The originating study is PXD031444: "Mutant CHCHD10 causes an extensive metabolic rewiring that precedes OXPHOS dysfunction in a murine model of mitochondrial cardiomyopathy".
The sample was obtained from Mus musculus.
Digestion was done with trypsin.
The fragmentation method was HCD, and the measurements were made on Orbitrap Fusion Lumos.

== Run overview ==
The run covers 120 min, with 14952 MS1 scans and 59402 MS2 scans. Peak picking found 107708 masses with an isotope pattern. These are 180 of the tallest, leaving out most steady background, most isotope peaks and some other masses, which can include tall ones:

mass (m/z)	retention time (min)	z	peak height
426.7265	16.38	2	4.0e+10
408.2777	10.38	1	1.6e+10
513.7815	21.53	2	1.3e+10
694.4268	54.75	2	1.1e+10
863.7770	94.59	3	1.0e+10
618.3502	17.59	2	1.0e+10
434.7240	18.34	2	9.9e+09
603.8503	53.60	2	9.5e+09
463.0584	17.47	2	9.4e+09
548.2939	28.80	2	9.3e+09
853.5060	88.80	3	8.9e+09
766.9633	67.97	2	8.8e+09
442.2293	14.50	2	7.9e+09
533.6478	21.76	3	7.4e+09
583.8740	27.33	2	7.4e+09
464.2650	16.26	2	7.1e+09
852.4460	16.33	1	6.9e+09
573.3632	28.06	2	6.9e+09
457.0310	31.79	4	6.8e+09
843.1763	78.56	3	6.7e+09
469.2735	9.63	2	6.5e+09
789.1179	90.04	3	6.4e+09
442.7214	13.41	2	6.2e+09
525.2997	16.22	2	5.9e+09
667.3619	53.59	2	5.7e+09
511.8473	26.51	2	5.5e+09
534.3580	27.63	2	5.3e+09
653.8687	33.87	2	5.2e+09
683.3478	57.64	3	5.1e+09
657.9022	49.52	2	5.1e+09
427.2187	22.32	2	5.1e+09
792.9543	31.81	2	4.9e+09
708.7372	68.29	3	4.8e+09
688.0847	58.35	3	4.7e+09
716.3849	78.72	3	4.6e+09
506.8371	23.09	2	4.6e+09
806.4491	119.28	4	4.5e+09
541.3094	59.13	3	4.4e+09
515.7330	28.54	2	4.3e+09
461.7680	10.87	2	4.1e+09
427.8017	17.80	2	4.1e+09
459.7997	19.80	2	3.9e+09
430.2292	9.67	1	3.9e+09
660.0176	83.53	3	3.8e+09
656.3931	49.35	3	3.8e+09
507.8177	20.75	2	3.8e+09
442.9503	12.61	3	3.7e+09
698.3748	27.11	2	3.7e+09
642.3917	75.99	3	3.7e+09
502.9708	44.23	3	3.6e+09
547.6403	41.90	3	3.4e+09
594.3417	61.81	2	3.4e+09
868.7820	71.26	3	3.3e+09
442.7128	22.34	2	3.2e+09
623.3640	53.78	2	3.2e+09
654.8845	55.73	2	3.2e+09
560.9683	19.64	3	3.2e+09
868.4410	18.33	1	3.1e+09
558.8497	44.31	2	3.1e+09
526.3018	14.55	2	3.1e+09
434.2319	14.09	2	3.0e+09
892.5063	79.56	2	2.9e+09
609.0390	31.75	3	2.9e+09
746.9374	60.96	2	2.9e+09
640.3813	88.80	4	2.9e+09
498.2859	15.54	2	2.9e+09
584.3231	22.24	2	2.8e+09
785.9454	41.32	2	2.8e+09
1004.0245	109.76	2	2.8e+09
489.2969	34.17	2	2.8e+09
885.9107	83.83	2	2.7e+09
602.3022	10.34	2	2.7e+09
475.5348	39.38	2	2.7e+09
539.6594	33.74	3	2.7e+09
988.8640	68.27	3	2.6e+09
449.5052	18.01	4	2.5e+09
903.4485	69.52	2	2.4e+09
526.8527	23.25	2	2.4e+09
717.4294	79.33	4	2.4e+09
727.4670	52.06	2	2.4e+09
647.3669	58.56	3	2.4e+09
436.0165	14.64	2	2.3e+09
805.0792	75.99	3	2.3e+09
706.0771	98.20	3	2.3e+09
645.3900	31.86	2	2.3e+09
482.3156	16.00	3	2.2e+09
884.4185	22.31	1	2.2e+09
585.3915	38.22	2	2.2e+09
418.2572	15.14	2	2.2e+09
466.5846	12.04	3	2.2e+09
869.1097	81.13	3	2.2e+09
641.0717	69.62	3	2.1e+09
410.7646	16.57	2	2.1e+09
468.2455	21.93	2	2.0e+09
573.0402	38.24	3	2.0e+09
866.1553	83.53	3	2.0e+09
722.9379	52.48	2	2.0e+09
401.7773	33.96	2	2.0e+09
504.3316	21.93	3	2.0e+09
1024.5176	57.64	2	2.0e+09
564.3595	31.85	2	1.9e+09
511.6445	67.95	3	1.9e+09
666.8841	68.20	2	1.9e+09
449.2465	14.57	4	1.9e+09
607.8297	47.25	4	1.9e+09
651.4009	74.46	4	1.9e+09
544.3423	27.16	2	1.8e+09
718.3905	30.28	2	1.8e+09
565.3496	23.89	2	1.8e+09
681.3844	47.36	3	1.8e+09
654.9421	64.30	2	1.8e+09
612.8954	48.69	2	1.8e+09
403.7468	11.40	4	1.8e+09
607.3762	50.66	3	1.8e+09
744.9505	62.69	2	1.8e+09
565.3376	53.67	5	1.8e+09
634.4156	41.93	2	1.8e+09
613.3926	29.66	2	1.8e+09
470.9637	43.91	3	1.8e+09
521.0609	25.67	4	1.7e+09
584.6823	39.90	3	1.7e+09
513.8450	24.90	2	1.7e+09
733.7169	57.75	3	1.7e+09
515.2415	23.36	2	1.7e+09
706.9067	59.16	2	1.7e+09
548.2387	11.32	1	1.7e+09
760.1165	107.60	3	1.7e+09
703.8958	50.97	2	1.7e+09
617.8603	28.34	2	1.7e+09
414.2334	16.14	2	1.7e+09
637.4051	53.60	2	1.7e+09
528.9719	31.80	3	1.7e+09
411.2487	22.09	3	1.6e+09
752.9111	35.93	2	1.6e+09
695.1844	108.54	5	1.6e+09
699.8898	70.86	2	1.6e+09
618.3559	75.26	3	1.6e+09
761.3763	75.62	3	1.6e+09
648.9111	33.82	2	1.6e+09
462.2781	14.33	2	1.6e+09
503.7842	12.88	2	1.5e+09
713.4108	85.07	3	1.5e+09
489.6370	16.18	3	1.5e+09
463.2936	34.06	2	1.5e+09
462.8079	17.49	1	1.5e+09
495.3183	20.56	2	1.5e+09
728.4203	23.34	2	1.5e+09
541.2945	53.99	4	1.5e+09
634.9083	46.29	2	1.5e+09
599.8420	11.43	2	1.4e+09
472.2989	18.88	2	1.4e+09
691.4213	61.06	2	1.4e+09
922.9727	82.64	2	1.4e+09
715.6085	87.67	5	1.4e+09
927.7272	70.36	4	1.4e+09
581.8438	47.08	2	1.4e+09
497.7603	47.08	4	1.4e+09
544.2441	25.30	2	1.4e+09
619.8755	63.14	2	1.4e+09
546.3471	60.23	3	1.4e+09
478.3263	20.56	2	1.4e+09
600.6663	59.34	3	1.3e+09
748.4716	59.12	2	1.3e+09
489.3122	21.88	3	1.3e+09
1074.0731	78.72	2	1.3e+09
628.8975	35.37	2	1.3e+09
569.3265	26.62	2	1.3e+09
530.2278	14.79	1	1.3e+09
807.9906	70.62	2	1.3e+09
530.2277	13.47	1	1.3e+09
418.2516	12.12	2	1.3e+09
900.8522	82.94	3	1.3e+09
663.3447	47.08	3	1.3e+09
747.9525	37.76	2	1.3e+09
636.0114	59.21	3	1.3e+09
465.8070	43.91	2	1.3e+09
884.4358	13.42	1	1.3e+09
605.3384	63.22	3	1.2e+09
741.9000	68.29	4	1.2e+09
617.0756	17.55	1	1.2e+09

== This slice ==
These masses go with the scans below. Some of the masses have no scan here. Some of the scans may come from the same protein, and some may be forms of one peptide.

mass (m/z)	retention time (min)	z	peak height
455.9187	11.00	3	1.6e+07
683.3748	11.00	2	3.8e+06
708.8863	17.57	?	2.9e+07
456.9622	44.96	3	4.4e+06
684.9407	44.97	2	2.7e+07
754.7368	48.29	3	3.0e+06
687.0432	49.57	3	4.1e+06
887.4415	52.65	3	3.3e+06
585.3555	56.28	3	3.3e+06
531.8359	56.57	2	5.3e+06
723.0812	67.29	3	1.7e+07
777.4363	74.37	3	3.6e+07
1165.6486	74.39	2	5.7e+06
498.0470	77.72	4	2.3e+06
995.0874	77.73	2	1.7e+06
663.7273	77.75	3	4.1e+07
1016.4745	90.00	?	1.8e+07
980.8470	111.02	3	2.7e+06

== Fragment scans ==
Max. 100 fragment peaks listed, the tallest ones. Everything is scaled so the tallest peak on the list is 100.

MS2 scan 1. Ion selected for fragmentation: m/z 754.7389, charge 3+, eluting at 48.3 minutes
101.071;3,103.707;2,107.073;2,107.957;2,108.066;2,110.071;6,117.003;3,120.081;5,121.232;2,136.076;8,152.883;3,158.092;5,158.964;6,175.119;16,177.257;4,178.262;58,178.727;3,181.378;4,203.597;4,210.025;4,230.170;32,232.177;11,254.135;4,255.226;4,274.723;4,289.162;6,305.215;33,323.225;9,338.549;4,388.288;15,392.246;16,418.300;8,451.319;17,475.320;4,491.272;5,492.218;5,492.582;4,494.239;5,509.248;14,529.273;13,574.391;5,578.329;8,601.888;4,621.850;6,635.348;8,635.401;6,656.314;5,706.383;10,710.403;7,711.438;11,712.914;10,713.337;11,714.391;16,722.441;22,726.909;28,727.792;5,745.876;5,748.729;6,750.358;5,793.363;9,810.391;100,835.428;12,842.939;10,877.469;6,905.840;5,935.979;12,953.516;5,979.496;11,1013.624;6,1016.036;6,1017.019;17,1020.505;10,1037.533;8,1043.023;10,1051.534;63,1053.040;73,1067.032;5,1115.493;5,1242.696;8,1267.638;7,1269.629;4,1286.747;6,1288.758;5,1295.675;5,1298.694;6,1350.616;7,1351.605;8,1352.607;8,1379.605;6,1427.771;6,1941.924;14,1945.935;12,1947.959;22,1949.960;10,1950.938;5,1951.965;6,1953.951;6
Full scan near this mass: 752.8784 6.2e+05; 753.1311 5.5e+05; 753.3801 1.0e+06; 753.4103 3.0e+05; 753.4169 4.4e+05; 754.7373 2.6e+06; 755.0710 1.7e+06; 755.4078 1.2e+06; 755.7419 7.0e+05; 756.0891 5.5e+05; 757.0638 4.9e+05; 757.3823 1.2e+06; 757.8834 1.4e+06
Peak annotations: 175.119 is y1 +R, 289.162 is y3 +GG, 509.248 is y5 +GY, 656.314 is y6 +F, 713.337 is y7 +G, 810.391 is y8 +P, 1242.696 is y9 +K(+304.21), 621.850 is y9²⁺, 1427.771 is y11 +GQ, 714.391 is y11²⁺, 842.939 is y14²⁺ +GAE, 935.979 is y15²⁺ +W, 392.246 is b1 +(+304.21)-S, 578.329 is b2 +W, 635.348 is b3 +G, 706.383 is b4 +A, 835.428 is b5 +E, 1020.505 is b7 +GQ, 726.909 is b8²⁺ +K(+304.21), 1016.036 is b14²⁺, 158.092 is y1-NH3, 492.218 is y5-NH3, 793.363 is y8-NH3, 748.729 is prec-H2O³⁺, 101.071 is imm Q, 120.081 is imm F, 136.076 is imm Y, 305.215 is cleaved tag
Proposed sequence: (+304.21)-SWGAEGQK(+304.21)PGFGYGGR
Posterior probability: 0.99
Protein: Isoform 4 of Myelin basic protein (Mbp, P04370-4) (or a close relative)

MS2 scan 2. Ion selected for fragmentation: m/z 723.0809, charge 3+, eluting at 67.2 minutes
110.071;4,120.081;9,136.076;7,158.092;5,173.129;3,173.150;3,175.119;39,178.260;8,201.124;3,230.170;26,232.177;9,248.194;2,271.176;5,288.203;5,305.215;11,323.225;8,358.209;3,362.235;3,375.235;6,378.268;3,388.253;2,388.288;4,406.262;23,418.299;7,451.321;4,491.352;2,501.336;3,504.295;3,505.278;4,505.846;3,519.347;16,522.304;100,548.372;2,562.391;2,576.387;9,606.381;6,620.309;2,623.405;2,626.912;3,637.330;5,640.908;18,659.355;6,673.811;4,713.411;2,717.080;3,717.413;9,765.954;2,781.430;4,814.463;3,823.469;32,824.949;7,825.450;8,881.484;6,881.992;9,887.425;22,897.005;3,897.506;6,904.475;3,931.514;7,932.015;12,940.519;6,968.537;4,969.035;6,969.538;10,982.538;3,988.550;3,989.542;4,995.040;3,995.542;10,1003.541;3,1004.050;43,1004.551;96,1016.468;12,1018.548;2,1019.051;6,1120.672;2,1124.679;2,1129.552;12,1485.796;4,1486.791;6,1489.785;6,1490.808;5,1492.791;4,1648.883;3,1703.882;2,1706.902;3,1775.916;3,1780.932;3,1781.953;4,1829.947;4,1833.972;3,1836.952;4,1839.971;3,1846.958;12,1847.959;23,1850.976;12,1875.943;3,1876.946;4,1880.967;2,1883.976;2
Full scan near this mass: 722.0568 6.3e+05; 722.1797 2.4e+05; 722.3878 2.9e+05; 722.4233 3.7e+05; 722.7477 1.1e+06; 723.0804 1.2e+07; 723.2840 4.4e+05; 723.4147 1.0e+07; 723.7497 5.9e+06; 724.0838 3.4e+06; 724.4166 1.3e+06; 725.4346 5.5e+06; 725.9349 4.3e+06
Peak annotations: 175.119 is y1 +R, 288.203 is y2 +I, 375.235 is y3 +S, 522.304 is y4 +F, 637.330 is y5 +D, 887.425 is y7 +YS, 1016.468 is y8 +E, 1129.552 is y9 +L, 781.430 is y10²⁺ +K(+304.21), 1648.883 is y11 +S, 824.949 is y11²⁺, 881.484 is y12²⁺ +I, 406.262 is b1 +(+304.21)-T, 519.347 is b2 +I, 606.381 is b3 +S, 576.387 is b5²⁺ +K(+304.21)L, 640.908 is b6²⁺ +E, 765.954 is b8²⁺ +YS, 823.469 is b9²⁺ +D, 897.005 is b10²⁺ +F, 940.519 is b11²⁺ +S, 158.092 is y1-NH3, 271.176 is y2-NH3, 358.209 is y3-NH3, 504.295 is y4-H2O, 505.278 is y4-NH3, 620.309 is y5-NH3, 501.336 is b2-H2O, 814.463 is b9-H2O²⁺, 931.514 is b11-H2O²⁺, 988.550 is b12-NH3²⁺, 378.268 is a1, 491.352 is a2, 717.080 is prec-H2O³⁺, 173.129 is internal IS-CO, 201.124 is internal IS, 120.081 is imm F, 136.076 is imm Y, 305.215 is cleaved tag, 825.450 is y11²⁺ iso1, 881.992 is y12²⁺ iso1, 897.506 is b10²⁺ iso1, 932.015 is b11-H2O²⁺ iso1
Proposed sequence: (+304.21)-TISK(+304.21)LEYSDFSIR
Posterior probability: 0.99
Protein: Acylphosphatase-2 (Acyp2, P56375)

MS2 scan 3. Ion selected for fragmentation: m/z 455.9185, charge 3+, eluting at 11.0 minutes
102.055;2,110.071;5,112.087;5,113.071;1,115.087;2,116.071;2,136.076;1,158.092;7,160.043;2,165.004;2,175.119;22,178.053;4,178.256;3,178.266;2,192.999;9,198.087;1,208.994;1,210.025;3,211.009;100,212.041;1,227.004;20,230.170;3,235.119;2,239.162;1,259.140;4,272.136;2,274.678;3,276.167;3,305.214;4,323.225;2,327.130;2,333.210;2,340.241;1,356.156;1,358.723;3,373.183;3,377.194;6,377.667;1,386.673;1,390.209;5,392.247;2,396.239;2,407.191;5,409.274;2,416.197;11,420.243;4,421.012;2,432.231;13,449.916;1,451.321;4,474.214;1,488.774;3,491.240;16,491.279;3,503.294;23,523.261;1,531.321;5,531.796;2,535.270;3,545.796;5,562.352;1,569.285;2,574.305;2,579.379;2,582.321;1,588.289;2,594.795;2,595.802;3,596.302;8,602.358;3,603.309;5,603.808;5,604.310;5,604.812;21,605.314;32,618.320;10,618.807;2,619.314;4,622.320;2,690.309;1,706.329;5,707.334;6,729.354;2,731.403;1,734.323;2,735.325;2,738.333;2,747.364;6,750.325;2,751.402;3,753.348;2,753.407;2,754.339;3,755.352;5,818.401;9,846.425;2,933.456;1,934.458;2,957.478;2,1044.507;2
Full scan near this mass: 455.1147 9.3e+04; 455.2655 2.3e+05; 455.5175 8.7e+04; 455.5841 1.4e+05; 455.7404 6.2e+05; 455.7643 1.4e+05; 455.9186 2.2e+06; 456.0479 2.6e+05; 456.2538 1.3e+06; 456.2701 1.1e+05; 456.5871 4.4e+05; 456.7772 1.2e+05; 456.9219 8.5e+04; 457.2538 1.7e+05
Peak annotations: 175.119 is y1 +R, 276.167 is y2 +T, 390.209 is y3 +N, 503.294 is y4 +L, 618.320 is y5 +D, 747.364 is y6 +E, 818.401 is y7 +A, 392.247 is b1 +(+304.21)-S, 274.678 is b2²⁺ +R, 432.231 is b5²⁺ +AED, 488.774 is b6²⁺ +L, 545.796 is b7²⁺ +N, 158.092 is y1-NH3, 259.140 is y2-NH3, 373.183 is y3-NH3, 729.354 is y6-H2O, 957.478 is y8-NH3, 531.321 is b2-NH3, 602.358 is b3-NH3, 731.403 is b4-NH3, 846.425 is b5-NH3, 449.916 is prec-H2O³⁺, 102.055 is imm E, 112.087 is imm R-NH3, 305.214 is cleaved tag
Proposed sequence: (+304.21)-SRAEDLNTR
Posterior probability: 0.99
Protein: Transmembrane emp24 domain-containing protein 7 (Tmed7, D3YZZ5)

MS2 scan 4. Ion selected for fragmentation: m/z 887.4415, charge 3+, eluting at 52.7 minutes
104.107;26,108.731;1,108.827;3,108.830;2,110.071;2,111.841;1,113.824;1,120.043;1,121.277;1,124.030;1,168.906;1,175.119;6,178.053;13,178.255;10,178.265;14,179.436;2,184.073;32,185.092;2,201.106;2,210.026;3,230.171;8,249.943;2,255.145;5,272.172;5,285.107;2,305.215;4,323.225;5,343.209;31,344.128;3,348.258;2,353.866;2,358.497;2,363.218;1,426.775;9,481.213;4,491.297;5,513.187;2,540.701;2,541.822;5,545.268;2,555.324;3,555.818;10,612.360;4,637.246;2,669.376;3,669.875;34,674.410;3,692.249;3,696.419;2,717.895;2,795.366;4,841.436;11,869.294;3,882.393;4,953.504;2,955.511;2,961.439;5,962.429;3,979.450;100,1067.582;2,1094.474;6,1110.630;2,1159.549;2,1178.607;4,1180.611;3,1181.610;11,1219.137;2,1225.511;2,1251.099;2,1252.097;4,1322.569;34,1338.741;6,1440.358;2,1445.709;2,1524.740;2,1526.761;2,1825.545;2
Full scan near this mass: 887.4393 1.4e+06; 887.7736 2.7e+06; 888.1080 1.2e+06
Peak annotations: 175.119 is y1 +R, 272.172 is y2 +P, 343.209 is y3 +A, 545.268 is y5 +SD, 795.366 is y7 +SY, 882.393 is y8 +S, 979.450 is y9 +P, 1094.474 is y10 +D, 1225.511 is y11 +M, 1322.569 is y12 +P, 426.775 is b2²⁺ +(+304.21)-K(+304.21)D, 491.297 is b3²⁺ +E, 1110.630 is b4 +E, 555.818 is b4²⁺, 612.360 is b5²⁺ +L, 1338.741 is b6 +D, 669.875 is b6²⁺, 841.436 is b9²⁺ +PMD, 1159.549 is b15²⁺, 255.145 is y2-NH3, 961.439 is y9-H2O, 962.429 is y9-NH3, 185.092 is internal PS, 344.128 is internal DPM, 637.246 is internal PSSYSD, 305.215 is cleaved tag
Proposed sequence: (+304.21)-K(+304.21)DEELDPMDPSSYSDAPR
Posterior probability: 0.99
Protein: Polyglutamine-binding protein 1 (Pqbp1, Q91VJ5)

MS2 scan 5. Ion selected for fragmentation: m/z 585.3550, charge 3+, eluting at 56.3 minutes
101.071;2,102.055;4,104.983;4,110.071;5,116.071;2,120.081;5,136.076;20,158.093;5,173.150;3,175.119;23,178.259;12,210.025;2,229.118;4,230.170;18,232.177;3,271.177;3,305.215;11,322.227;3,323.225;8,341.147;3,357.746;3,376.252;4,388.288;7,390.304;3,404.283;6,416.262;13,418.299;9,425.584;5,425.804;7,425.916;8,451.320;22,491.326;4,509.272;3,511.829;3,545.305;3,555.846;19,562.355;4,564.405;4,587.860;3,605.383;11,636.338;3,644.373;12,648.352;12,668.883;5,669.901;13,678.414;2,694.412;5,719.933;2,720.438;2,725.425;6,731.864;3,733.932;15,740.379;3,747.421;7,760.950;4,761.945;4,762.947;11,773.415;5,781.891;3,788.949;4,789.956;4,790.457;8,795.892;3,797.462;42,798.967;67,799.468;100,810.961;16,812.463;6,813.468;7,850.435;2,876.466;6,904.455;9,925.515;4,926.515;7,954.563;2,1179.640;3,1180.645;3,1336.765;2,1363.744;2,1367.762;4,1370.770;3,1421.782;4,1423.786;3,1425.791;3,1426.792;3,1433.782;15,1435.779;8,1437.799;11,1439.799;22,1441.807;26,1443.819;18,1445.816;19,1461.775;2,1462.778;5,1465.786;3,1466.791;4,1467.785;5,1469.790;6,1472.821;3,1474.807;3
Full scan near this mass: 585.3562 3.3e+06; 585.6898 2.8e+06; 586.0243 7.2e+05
Peak annotations: 175.119 is y1 +R, 416.262 is y3 +QL, 545.305 is y4 +E, 644.373 is y5 +V, 773.415 is y6 +E, 904.455 is y7 +M, 1336.765 is y8 +K(+304.21), 668.883 is y8²⁺, 418.299 is b1 +(+304.21)-L, 425.804 is b2²⁺ +K(+304.21), 491.326 is b3²⁺ +M, 555.846 is b4²⁺ +E, 605.383 is b5²⁺ +V, 669.901 is b6²⁺ +E, 733.932 is b7²⁺ +Q, 158.093 is y1-NH3, 271.177 is y2-NH3, 390.304 is a1, 101.071 is imm Q, 102.055 is imm E, 305.215 is cleaved tag
Proposed sequence: (+304.21)-LK(+304.21)MEVEQLR
Posterior probability: 0.99
Protein: Guanine nucleotide-binding protein G(I)/G(S)/G(O) subunit gamma-11 (Gng11, P61953)

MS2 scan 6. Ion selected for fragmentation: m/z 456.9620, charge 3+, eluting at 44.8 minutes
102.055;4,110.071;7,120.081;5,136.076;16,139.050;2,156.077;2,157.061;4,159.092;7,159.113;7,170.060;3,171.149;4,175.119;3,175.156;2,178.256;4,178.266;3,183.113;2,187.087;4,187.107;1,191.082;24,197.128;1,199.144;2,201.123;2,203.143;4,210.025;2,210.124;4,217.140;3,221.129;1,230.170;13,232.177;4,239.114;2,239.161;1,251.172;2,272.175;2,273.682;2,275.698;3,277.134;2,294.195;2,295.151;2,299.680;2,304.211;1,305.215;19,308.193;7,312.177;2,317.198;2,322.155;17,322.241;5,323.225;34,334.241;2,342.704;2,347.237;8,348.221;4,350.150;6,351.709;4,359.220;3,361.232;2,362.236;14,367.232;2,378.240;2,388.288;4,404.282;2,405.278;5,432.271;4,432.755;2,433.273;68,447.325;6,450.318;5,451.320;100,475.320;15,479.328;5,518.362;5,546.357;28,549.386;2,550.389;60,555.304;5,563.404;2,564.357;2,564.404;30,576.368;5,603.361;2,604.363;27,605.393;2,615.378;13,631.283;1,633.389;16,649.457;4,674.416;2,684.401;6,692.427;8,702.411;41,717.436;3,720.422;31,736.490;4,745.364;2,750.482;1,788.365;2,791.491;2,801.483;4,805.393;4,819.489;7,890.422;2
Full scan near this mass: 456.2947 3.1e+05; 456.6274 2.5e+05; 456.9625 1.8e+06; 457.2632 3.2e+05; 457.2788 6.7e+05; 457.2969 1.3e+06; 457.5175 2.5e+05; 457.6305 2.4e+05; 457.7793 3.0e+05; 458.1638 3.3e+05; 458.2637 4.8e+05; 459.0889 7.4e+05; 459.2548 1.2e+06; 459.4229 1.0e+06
Peak annotations: 451.320 is y1 +K(+304.21), 550.389 is y2 +V, 275.698 is y2²⁺, 649.457 is y3 +V, 736.490 is y4 +S, 433.273 is b1 +(+304.21)-Q, 546.357 is b2 +L, 633.389 is b3 +S, 720.422 is b4 +S, 819.489 is b5 +V, 615.378 is b3-H2O, 702.411 is b4-H2O, 801.483 is b5-H2O, 405.278 is a1, 518.362 is a2, 605.393 is a3, 692.427 is a4, 791.491 is a5, 159.113 is internal SV-CO, 171.149 is internal VV-CO, 183.113 is internal LS-H2O, 187.107 is internal SV, 199.144 is internal VV, 201.123 is internal LS, 305.215 is cleaved tag
Proposed sequence: (+304.21)-QLSSVVK(+304.21)
Posterior probability: 0.99
Protein: sn-1-specific diacylglycerol lipase ABHD11 (Abhd11, Q8K4F5)

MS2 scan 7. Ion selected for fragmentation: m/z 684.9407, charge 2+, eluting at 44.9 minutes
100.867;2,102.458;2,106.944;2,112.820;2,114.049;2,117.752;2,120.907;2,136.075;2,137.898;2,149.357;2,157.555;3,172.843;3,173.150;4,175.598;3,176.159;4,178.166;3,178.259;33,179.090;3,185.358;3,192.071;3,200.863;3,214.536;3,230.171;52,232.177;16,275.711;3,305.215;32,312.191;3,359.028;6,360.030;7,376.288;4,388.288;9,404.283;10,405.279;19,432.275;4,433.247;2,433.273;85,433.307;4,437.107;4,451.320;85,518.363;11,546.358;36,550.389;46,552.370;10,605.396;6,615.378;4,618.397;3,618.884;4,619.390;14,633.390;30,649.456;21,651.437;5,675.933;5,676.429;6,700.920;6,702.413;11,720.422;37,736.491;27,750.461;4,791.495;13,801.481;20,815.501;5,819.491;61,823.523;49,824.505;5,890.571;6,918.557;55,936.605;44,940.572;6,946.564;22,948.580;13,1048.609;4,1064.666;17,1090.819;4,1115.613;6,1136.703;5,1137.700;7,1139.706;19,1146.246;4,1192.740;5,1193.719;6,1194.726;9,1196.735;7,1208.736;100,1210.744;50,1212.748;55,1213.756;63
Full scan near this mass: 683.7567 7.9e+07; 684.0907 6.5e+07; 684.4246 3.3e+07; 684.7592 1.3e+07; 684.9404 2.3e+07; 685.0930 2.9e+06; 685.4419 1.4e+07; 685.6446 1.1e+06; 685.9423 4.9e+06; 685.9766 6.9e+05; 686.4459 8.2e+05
The same neutral mass as scan 6, at another charge and at about the same time. The peaks in common include scan 6's b2, b3, b4, b5, y1, y2, y3 and y4.
Peak annotations: 451.320 is y1 +K(+304.21), 550.389 is y2 +V, 649.456 is y3 +V, 736.491 is y4 +S, 823.523 is y5 +S, 936.605 is y6 +L, 433.273 is b1 +(+304.21)-Q, 546.358 is b2 +L, 633.390 is b3 +S, 720.422 is b4 +S, 819.491 is b5 +V, 918.557 is b6 +V, 433.307 is y1-H2O, 615.378 is b3-H2O, 702.413 is b4-H2O, 801.481 is b5-H2O, 405.279 is a1, 518.363 is a2, 605.396 is a3, 791.495 is a5, 675.933 is prec-H2O²⁺, 676.429 is prec-NH3²⁺, 305.215 is cleaved tag
Proposed sequence: (+304.21)-QLSSVVK(+304.21)
Posterior probability: 0.99
Protein: sn-1-specific diacylglycerol lipase ABHD11 (Abhd11, Q8K4F5)

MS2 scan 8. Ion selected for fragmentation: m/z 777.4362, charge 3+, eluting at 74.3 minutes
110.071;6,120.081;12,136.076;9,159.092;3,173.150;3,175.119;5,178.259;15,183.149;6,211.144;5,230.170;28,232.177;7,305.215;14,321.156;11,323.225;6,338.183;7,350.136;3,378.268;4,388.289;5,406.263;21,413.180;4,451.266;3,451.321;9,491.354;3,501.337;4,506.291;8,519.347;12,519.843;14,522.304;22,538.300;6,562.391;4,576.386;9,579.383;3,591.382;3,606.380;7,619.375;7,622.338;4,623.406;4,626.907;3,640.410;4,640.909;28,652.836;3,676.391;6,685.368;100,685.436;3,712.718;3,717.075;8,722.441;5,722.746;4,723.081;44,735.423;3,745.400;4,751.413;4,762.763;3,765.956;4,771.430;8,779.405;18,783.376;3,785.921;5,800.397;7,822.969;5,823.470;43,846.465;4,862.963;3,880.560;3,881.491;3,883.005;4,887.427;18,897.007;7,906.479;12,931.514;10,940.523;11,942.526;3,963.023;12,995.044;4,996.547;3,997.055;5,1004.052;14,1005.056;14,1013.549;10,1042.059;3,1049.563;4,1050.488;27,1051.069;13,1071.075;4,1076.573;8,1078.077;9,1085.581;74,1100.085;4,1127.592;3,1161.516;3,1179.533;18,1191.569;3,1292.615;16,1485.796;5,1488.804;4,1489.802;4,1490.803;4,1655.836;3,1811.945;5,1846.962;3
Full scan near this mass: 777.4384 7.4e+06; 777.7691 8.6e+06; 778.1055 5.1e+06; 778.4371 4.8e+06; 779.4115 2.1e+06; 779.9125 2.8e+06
Against scan 2, the neutral mass is about 163.07 Da heavier. Shared peaks include that scan's b2, b3, b5²⁺, b6²⁺, b8²⁺, b9²⁺, b10²⁺ and b11²⁺. Moved by the same mass: that scan's y1 to 338.183 (y2 here), y2 to 451.266 (y3 here), y3 to 538.300 (y4 here), y4 to 685.368 (y5 here), y5 to 800.397 (y6 here).
Peak annotations: 338.183 is y2 +RY, 451.266 is y3 +I, 538.300 is y4 +S, 685.368 is y5 +F, 800.397 is y6 +D, 887.427 is y7 +S, 1050.488 is y8 +Y, 1179.533 is y9 +E, 1292.615 is y10 +L, 862.963 is y11²⁺ +K(+304.21), 1811.945 is y12 +S, 906.479 is y12²⁺, 963.023 is y13²⁺ +I, 406.263 is b1 +(+304.21)-T, 519.347 is b2 +I, 606.380 is b3 +S, 519.843 is b4²⁺ +K(+304.21), 576.386 is b5²⁺ +L, 640.909 is b6²⁺ +E, 722.441 is b7²⁺ +Y, 765.956 is b8²⁺ +S, 823.470 is b9²⁺ +D, 897.007 is b10²⁺ +F, 940.523 is b11²⁺ +S, 997.055 is b12²⁺ +I, 321.156 is y2-NH3, 1161.516 is y9-H2O, 501.337 is b2-H2O, 931.514 is b11-H2O²⁺, 378.268 is a1, 491.354 is a2, 771.430 is prec-H2O³⁺, 350.136 is internal SDF, 120.081 is imm F, 136.076 is imm Y, 305.215 is cleaved tag
Proposed sequence: (+304.21)-TISK(+304.21)LEYSDFSIRY
Posterior probability: 0.99
Protein: Acylphosphatase-2 (Acyp2, P56375)

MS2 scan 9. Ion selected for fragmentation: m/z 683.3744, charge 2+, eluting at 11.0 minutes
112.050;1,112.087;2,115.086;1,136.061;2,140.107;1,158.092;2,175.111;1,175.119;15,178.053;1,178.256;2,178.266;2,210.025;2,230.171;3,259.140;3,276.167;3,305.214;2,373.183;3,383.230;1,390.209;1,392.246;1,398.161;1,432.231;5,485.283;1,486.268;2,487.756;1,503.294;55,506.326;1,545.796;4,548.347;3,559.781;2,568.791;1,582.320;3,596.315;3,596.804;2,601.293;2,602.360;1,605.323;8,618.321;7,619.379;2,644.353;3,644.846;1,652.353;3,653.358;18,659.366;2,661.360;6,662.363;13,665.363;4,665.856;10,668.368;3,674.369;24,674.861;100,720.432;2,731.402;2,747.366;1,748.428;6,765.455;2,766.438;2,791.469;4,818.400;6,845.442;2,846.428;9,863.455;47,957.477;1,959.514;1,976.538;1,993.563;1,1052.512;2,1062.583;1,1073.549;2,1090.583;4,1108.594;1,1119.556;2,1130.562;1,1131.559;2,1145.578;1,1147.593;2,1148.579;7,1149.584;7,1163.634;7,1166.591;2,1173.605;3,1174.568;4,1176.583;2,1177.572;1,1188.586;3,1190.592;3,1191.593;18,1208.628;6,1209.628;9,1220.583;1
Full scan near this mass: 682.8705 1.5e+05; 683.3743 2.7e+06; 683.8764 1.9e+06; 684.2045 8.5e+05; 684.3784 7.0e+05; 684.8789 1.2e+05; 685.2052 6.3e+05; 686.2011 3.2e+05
The same neutral mass as scan 3, at another charge and at about the same time. Recurring here: that scan's b7²⁺, y1, y2, y3, y4, y5, y6 and y7.
Peak annotations: 175.119 is y1 +R, 276.167 is y2 +T, 390.209 is y3 +N, 503.294 is y4 +L, 618.321 is y5 +D, 747.366 is y6 +E, 818.400 is y7 +A, 487.756 is y8²⁺ +R, 392.246 is b1 +(+304.21)-S, 548.347 is b2 +R, 619.379 is b3 +A, 748.428 is b4 +E, 863.455 is b5 +D, 432.231 is b5²⁺, 976.538 is b6 +L, 1090.583 is b7 +N, 545.796 is b7²⁺, 596.315 is b8²⁺ +T, 158.092 is y1-NH3, 259.140 is y2-NH3, 373.183 is y3-NH3, 485.283 is y4-H2O, 486.268 is y4-NH3, 601.293 is y5-NH3, 957.477 is y8-NH3, 602.360 is b3-NH3, 731.402 is b4-NH3, 845.442 is b5-H2O, 846.428 is b5-NH3, 959.514 is b6-NH3, 1073.549 is b7-NH3, 720.432 is a4, 1062.583 is a7, 674.369 is prec-H2O²⁺, 674.861 is prec-NH3²⁺, 112.087 is imm R-NH3, 305.214 is cleaved tag
Proposed sequence: (+304.21)-SRAEDLNTR
Posterior probability: 0.99
Protein: Transmembrane emp24 domain-containing protein 7 (Tmed7, D3YZZ5)

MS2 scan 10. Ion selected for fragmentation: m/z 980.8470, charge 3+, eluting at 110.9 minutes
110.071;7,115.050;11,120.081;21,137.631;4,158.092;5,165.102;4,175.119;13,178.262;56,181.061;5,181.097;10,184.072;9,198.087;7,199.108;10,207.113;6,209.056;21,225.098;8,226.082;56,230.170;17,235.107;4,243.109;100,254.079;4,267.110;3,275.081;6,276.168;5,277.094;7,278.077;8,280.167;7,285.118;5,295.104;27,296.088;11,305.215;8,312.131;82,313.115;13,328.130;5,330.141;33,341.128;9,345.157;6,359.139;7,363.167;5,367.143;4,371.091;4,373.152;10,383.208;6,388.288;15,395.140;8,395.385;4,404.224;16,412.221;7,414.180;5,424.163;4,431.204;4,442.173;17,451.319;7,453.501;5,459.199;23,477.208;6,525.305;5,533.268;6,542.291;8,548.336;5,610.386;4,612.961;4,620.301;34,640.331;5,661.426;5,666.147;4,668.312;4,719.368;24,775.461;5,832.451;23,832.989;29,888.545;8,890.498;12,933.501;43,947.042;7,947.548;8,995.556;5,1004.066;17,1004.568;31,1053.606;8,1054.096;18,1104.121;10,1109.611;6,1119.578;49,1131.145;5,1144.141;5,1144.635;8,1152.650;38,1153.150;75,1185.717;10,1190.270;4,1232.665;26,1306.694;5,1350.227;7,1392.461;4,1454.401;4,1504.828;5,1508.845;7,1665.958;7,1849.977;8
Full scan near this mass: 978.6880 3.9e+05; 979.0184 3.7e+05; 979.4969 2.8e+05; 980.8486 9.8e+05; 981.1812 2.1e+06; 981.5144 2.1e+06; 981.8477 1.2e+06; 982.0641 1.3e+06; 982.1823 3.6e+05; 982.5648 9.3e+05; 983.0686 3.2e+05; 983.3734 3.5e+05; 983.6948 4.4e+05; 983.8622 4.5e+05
Peak annotations: 175.119 is y1 +R, 276.168 is y2 +T, 404.224 is y3 +Q, 533.268 is y4 +E, 620.301 is y5 +S, 719.368 is y6 +V, 832.451 is y7 +L, 933.501 is y8 +T, 1119.578 is y9 +W, 1232.665 is y10 +L, 832.989 is y11²⁺ +K(+304.21), 890.498 is y12²⁺ +D, 947.042 is y13²⁺ +L, 1004.066 is y14²⁺ +N, 1053.606 is y15²⁺ +V, 1104.121 is y16²⁺ +T, 1152.650 is y17²⁺ +P, 243.109 is b2 +NQ, 330.141 is b3 +S, 477.208 is b4 +F, 158.092 is y1-NH3, 995.556 is y14-NH3²⁺, 1144.141 is y17-NH3²⁺, 225.098 is b2-H2O, 226.082 is b2-NH3, 312.131 is b3-H2O, 313.115 is b3-NH3, 459.199 is b4-H2O, 181.097 is internal PT-H2O, 199.108 is internal PT, 207.113 is internal SF-CO, 235.107 is internal SF, 341.128 is internal C(+57.02)PT-H2O, 345.157 is internal QSF-H2O, 359.139 is internal C(+57.02)PT, 363.167 is internal QSF, 395.140 is internal SFC(+57.02), 412.221 is internal PTVN, 525.305 is internal PTVNL, 548.336 is internal DK(+304.21), 640.331 is internal PTVNLD, 661.426 is internal LDK(+304.21), 775.461 is internal NLDK(+304.21), 120.081 is imm F, 305.215 is cleaved tag, 947.548 is y13²⁺ iso1, 1004.568 is y14²⁺ iso1, 1144.635 is y17-NH3²⁺ iso1, 1153.150 is y17²⁺ iso1
Proposed sequence: NQSFC(+57.02)PTVNLDK(+304.21)LWTLVSEQTR
Posterior probability: 0.99
Protein: Large ribosomal subunit protein uL15 (Rpl27a, P14115)

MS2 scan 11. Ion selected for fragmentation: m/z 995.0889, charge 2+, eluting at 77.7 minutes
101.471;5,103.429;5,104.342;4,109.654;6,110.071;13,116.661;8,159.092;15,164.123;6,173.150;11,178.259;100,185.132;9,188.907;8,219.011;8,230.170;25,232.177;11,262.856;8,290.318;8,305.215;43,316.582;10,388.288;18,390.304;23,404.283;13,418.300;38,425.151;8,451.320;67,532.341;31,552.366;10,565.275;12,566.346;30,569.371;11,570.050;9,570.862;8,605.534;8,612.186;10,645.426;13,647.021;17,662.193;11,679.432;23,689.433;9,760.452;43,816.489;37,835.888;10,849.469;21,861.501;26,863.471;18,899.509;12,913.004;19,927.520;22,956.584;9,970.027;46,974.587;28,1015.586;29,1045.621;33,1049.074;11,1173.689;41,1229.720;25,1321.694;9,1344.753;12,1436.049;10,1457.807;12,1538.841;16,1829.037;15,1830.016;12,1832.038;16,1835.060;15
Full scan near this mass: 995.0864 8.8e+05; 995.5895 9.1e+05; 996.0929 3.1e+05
Peak annotations: 451.320 is y1 +K(+304.21), 566.346 is y2 +D, 679.432 is y3 +L, 816.489 is y4 +H, 1015.586 is y6 +AQ, 1229.720 is y8 +TL, 1344.753 is y9 +D, 418.300 is b1 +(+304.21)-L, 532.341 is b2 +N, 645.426 is b3 +L, 760.452 is b4 +D, 861.501 is b5 +T, 974.587 is b6 +L, 1045.621 is b7 +A, 1173.689 is b8 +Q, 1538.841 is b11 +HLD, 927.520 is y5-NH3, 390.304 is a1, 110.071 is imm H, 305.215 is cleaved tag
Proposed sequence: (+304.21)-LNLDTLAQHLDK(+304.21)
Posterior probability: 0.99
Protein: sn-1-specific diacylglycerol lipase ABHD11 (Abhd11, Q8K4F5)

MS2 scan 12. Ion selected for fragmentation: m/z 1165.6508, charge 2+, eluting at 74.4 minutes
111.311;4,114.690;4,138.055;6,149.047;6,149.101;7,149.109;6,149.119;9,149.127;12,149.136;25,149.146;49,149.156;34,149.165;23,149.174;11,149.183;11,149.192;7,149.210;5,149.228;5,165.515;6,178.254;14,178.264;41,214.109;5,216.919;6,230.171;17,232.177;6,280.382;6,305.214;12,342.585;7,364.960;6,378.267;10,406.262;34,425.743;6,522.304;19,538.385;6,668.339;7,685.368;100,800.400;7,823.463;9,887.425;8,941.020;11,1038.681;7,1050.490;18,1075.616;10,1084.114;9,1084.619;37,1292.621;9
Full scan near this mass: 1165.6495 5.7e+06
The same neutral mass as scan 8, in a different charge state and at about the same time. Recurring here: scan 8's b1, b9²⁺, y5, y6, y7, y8 and y10.
Peak annotations: 685.368 is y5, 800.400 is y6 +D, 887.425 is y7 +S, 1050.490 is y8 +Y, 1292.621 is y10 +LE, 406.262 is b1 +(+304.21)-T, 1038.681 is b4 +ISK(+304.21), 823.463 is b9²⁺, 668.339 is y5-NH3, 378.267 is a1, 305.214 is cleaved tag
Proposed sequence: (+304.21)-TISK(+304.21)LEYSDFSIRY
Posterior probability: 0.90
Protein: Acylphosphatase-2 (Acyp2, P56375)

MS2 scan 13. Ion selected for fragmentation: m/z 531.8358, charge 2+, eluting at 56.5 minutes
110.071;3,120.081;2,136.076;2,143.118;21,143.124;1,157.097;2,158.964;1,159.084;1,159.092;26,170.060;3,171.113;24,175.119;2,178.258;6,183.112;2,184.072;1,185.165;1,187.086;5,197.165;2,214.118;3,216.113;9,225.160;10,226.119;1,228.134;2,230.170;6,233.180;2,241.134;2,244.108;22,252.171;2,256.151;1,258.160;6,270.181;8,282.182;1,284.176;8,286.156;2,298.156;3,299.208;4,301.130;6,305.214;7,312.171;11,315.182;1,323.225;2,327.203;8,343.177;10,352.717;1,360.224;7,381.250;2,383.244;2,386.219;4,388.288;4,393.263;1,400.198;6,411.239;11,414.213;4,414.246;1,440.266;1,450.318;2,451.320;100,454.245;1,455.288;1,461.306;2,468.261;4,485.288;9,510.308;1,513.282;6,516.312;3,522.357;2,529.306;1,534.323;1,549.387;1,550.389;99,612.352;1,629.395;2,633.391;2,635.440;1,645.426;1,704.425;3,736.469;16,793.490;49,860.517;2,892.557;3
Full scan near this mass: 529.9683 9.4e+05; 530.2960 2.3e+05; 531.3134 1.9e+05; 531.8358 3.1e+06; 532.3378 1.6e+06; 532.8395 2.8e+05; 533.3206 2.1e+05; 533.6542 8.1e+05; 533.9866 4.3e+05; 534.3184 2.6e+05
Peak annotations: 451.320 is y1 +K(+304.21), 550.389 is y2 +V, 736.469 is y3 +W, 793.490 is y4 +G, 892.557 is y5 +V, 171.113 is b2 +GL, 270.181 is b3 +V, 327.203 is b4 +G, 513.282 is b5 +W, 612.352 is b6 +V, 252.171 is b3-H2O, 143.118 is a2, 299.208 is a4, 485.288 is a5, 157.097 is internal VG, 216.113 is internal GW-CO, 244.108 is internal GW, 258.160 is internal WV-CO, 286.156 is internal WV, 343.177 is internal VGW, 159.092 is imm W, 305.214 is cleaved tag
Proposed sequence: GLVGWVK(+304.21)
Posterior probability: 0.90
Protein: Acylphosphatase-2 (Acyp2, P56375)

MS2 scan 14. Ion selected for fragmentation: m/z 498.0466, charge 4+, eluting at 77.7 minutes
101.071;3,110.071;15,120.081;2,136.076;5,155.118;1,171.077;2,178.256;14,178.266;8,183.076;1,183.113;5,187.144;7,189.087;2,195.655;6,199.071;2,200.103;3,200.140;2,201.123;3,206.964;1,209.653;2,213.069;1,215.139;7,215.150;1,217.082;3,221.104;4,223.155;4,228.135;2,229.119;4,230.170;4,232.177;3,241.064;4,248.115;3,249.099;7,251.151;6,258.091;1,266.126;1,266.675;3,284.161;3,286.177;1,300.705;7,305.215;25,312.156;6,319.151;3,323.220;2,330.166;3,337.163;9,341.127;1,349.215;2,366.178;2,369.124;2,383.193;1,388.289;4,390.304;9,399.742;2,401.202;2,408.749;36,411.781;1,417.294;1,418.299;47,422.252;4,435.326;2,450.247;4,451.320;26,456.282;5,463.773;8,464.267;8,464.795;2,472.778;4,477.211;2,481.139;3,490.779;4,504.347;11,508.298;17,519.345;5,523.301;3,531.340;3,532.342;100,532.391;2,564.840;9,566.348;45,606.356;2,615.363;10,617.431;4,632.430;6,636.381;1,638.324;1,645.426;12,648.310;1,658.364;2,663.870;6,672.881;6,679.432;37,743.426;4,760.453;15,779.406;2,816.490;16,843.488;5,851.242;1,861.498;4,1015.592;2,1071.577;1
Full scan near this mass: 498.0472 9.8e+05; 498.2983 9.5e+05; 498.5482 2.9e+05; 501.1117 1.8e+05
The same neutral mass as scan 11, at another charge and at about the same time. Shared peaks include that scan's b3, b4, b5, y1, y2, y3, y4 and y6.
Peak annotations: 451.320 is y1 +K(+304.21), 566.348 is y2 +D, 679.432 is y3 +L, 816.490 is y4 +H, 408.749 is y4²⁺, 472.778 is y5²⁺ +Q, 1015.592 is y6 +A, 508.298 is y6²⁺, 564.840 is y7²⁺ +L, 615.363 is y8²⁺ +T, 672.881 is y9²⁺ +D, 418.299 is b1 +(+304.21)-L, 532.342 is b2 +N, 645.426 is b3 +L, 760.453 is b4 +D, 861.498 is b5 +T, 399.742 is y4-H2O²⁺, 463.773 is y5-H2O²⁺, 464.267 is y5-NH3²⁺, 606.356 is y8-H2O²⁺, 663.870 is y9-H2O²⁺, 743.426 is b4-NH3, 843.488 is b5-H2O, 390.304 is a1, 504.347 is a2, 617.431 is a3, 187.144 is internal TL-CO, 189.087 is internal DT-CO, 199.071 is internal DT-H2O, 200.103 is internal AQ, 200.140 is internal NL-CO, 201.123 is internal LD-CO, 215.139 is internal TL, 217.082 is internal DT, 223.155 is internal HL-CO, 228.135 is internal NL, 229.119 is internal LD, 251.151 is internal HL, 266.126 is internal QH, 286.177 is internal TLA, 312.156 is internal LDT-H2O, 330.166 is internal LDT, 337.163 is internal AQH, 366.178 is internal HLD, 401.202 is internal DTLA, 450.247 is internal LAQH, 101.071 is imm Q, 110.071 is imm H, 305.215 is cleaved tag
Proposed sequence: (+304.21)-LNLDTLAQHLDK(+304.21)
Posterior probability: 0.99
Protein: sn-1-specific diacylglycerol lipase ABHD11 (Abhd11, Q8K4F5)

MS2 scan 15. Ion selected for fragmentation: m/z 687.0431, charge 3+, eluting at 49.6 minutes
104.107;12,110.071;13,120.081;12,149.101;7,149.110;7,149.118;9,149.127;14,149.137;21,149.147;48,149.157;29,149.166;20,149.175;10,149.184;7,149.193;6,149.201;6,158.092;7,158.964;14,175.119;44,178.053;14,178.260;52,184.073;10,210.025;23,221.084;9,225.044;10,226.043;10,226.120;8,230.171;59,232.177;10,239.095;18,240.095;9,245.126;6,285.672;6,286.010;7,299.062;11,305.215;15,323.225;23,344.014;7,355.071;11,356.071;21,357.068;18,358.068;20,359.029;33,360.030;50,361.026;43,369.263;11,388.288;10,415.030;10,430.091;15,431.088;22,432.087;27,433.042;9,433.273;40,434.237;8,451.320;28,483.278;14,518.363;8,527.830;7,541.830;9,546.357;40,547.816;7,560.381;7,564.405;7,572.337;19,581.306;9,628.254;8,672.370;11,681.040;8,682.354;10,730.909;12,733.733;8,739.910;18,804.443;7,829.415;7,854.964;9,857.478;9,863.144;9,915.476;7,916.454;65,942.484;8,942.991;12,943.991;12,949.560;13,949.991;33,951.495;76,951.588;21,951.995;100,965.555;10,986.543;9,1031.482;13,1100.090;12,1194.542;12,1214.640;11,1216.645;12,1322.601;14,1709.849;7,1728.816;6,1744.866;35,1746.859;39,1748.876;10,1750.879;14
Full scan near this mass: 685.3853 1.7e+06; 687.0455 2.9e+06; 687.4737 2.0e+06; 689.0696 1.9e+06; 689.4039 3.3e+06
Peak annotations: 175.119 is y1 +R, 434.237 is y4 +TAS, 581.306 is y5 +F, 682.354 is y6 +T, 829.415 is y7 +F, 916.454 is y8 +S, 1031.482 is y9 +D, 1194.542 is y10 +Y, 1322.601 is y11 +Q, 369.263 is b1²⁺ +(+304.21)-K(+304.21), 572.337 is b4²⁺ +QYD, 739.910 is b7²⁺ +SFT, 158.092 is y1-NH3, 245.126 is y2-NH3, 730.909 is b7-H2O²⁺, 804.443 is b8-H2O²⁺, 854.964 is b9-H2O²⁺, 681.040 is prec-H2O³⁺, 120.081 is imm F, 305.215 is cleaved tag
Proposed sequence: (+304.21)-K(+304.21)QYDSFTFTASR
Posterior probability: 0.99
Protein: Transmembrane emp24 domain-containing protein 7 (Tmed7, D3YZZ5)

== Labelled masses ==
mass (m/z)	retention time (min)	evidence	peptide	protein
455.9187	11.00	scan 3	(+304.21)-SRAEDLNTR	Tmed7
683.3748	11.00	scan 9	(+304.21)-SRAEDLNTR	Tmed7
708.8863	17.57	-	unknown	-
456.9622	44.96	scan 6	(+304.21)-QLSSVVK(+304.21)	Abhd11
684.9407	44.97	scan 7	(+304.21)-QLSSVVK(+304.21)	Abhd11
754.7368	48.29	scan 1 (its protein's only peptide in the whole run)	(+304.21)-SWGAEGQK(+304.21)PGFGYGGR	Mbp (or a close relative) (rests on one peptide)
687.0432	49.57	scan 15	(+304.21)-K(+304.21)QYDSFTFTASR	Tmed7
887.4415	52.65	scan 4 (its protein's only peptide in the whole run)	(+304.21)-K(+304.21)DEELDPMDPSSYSDAPR	Pqbp1 (rests on one peptide)
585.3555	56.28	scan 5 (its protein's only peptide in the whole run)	(+304.21)-LK(+304.21)MEVEQLR	Gng11 (rests on one peptide)
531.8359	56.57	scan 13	GLVGWVK(+304.21)	Acyp2
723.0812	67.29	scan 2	(+304.21)-TISK(+304.21)LEYSDFSIR	Acyp2
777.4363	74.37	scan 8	(+304.21)-TISK(+304.21)LEYSDFSIRY	Acyp2
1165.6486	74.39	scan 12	(+304.21)-TISK(+304.21)LEYSDFSIRY	Acyp2
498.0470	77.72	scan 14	(+304.21)-LNLDTLAQHLDK(+304.21)	Abhd11
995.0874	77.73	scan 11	(+304.21)-LNLDTLAQHLDK(+304.21)	Abhd11
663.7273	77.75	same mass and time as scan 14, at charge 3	(+304.21)-LNLDTLAQHLDK(+304.21)	Abhd11
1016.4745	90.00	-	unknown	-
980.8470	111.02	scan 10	NQSFC(+57.02)PTVNLDK(+304.21)LWTLVSEQTR	Rpl27a

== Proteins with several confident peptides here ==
- Scans 2, 8, 12 and 13: 3 peptides of Acylphosphatase-2 (Acyp2, P56375). These scans cover residues 42-48 and 93-106 of its 106 residues.
- Scans 3, 9 and 15: 2 peptides of Transmembrane emp24 domain-containing protein 7 (Tmed7, D3YZZ5). These scans cover residues 91-102 and 177-185 of its 224 residues.
- Scans 6, 7, 11 and 14: 2 peptides of sn-1-specific diacylglycerol lipase ABHD11 (Abhd11, Q8K4F5). These scans cover residues 197-203 and 226-237 of its 307 residues.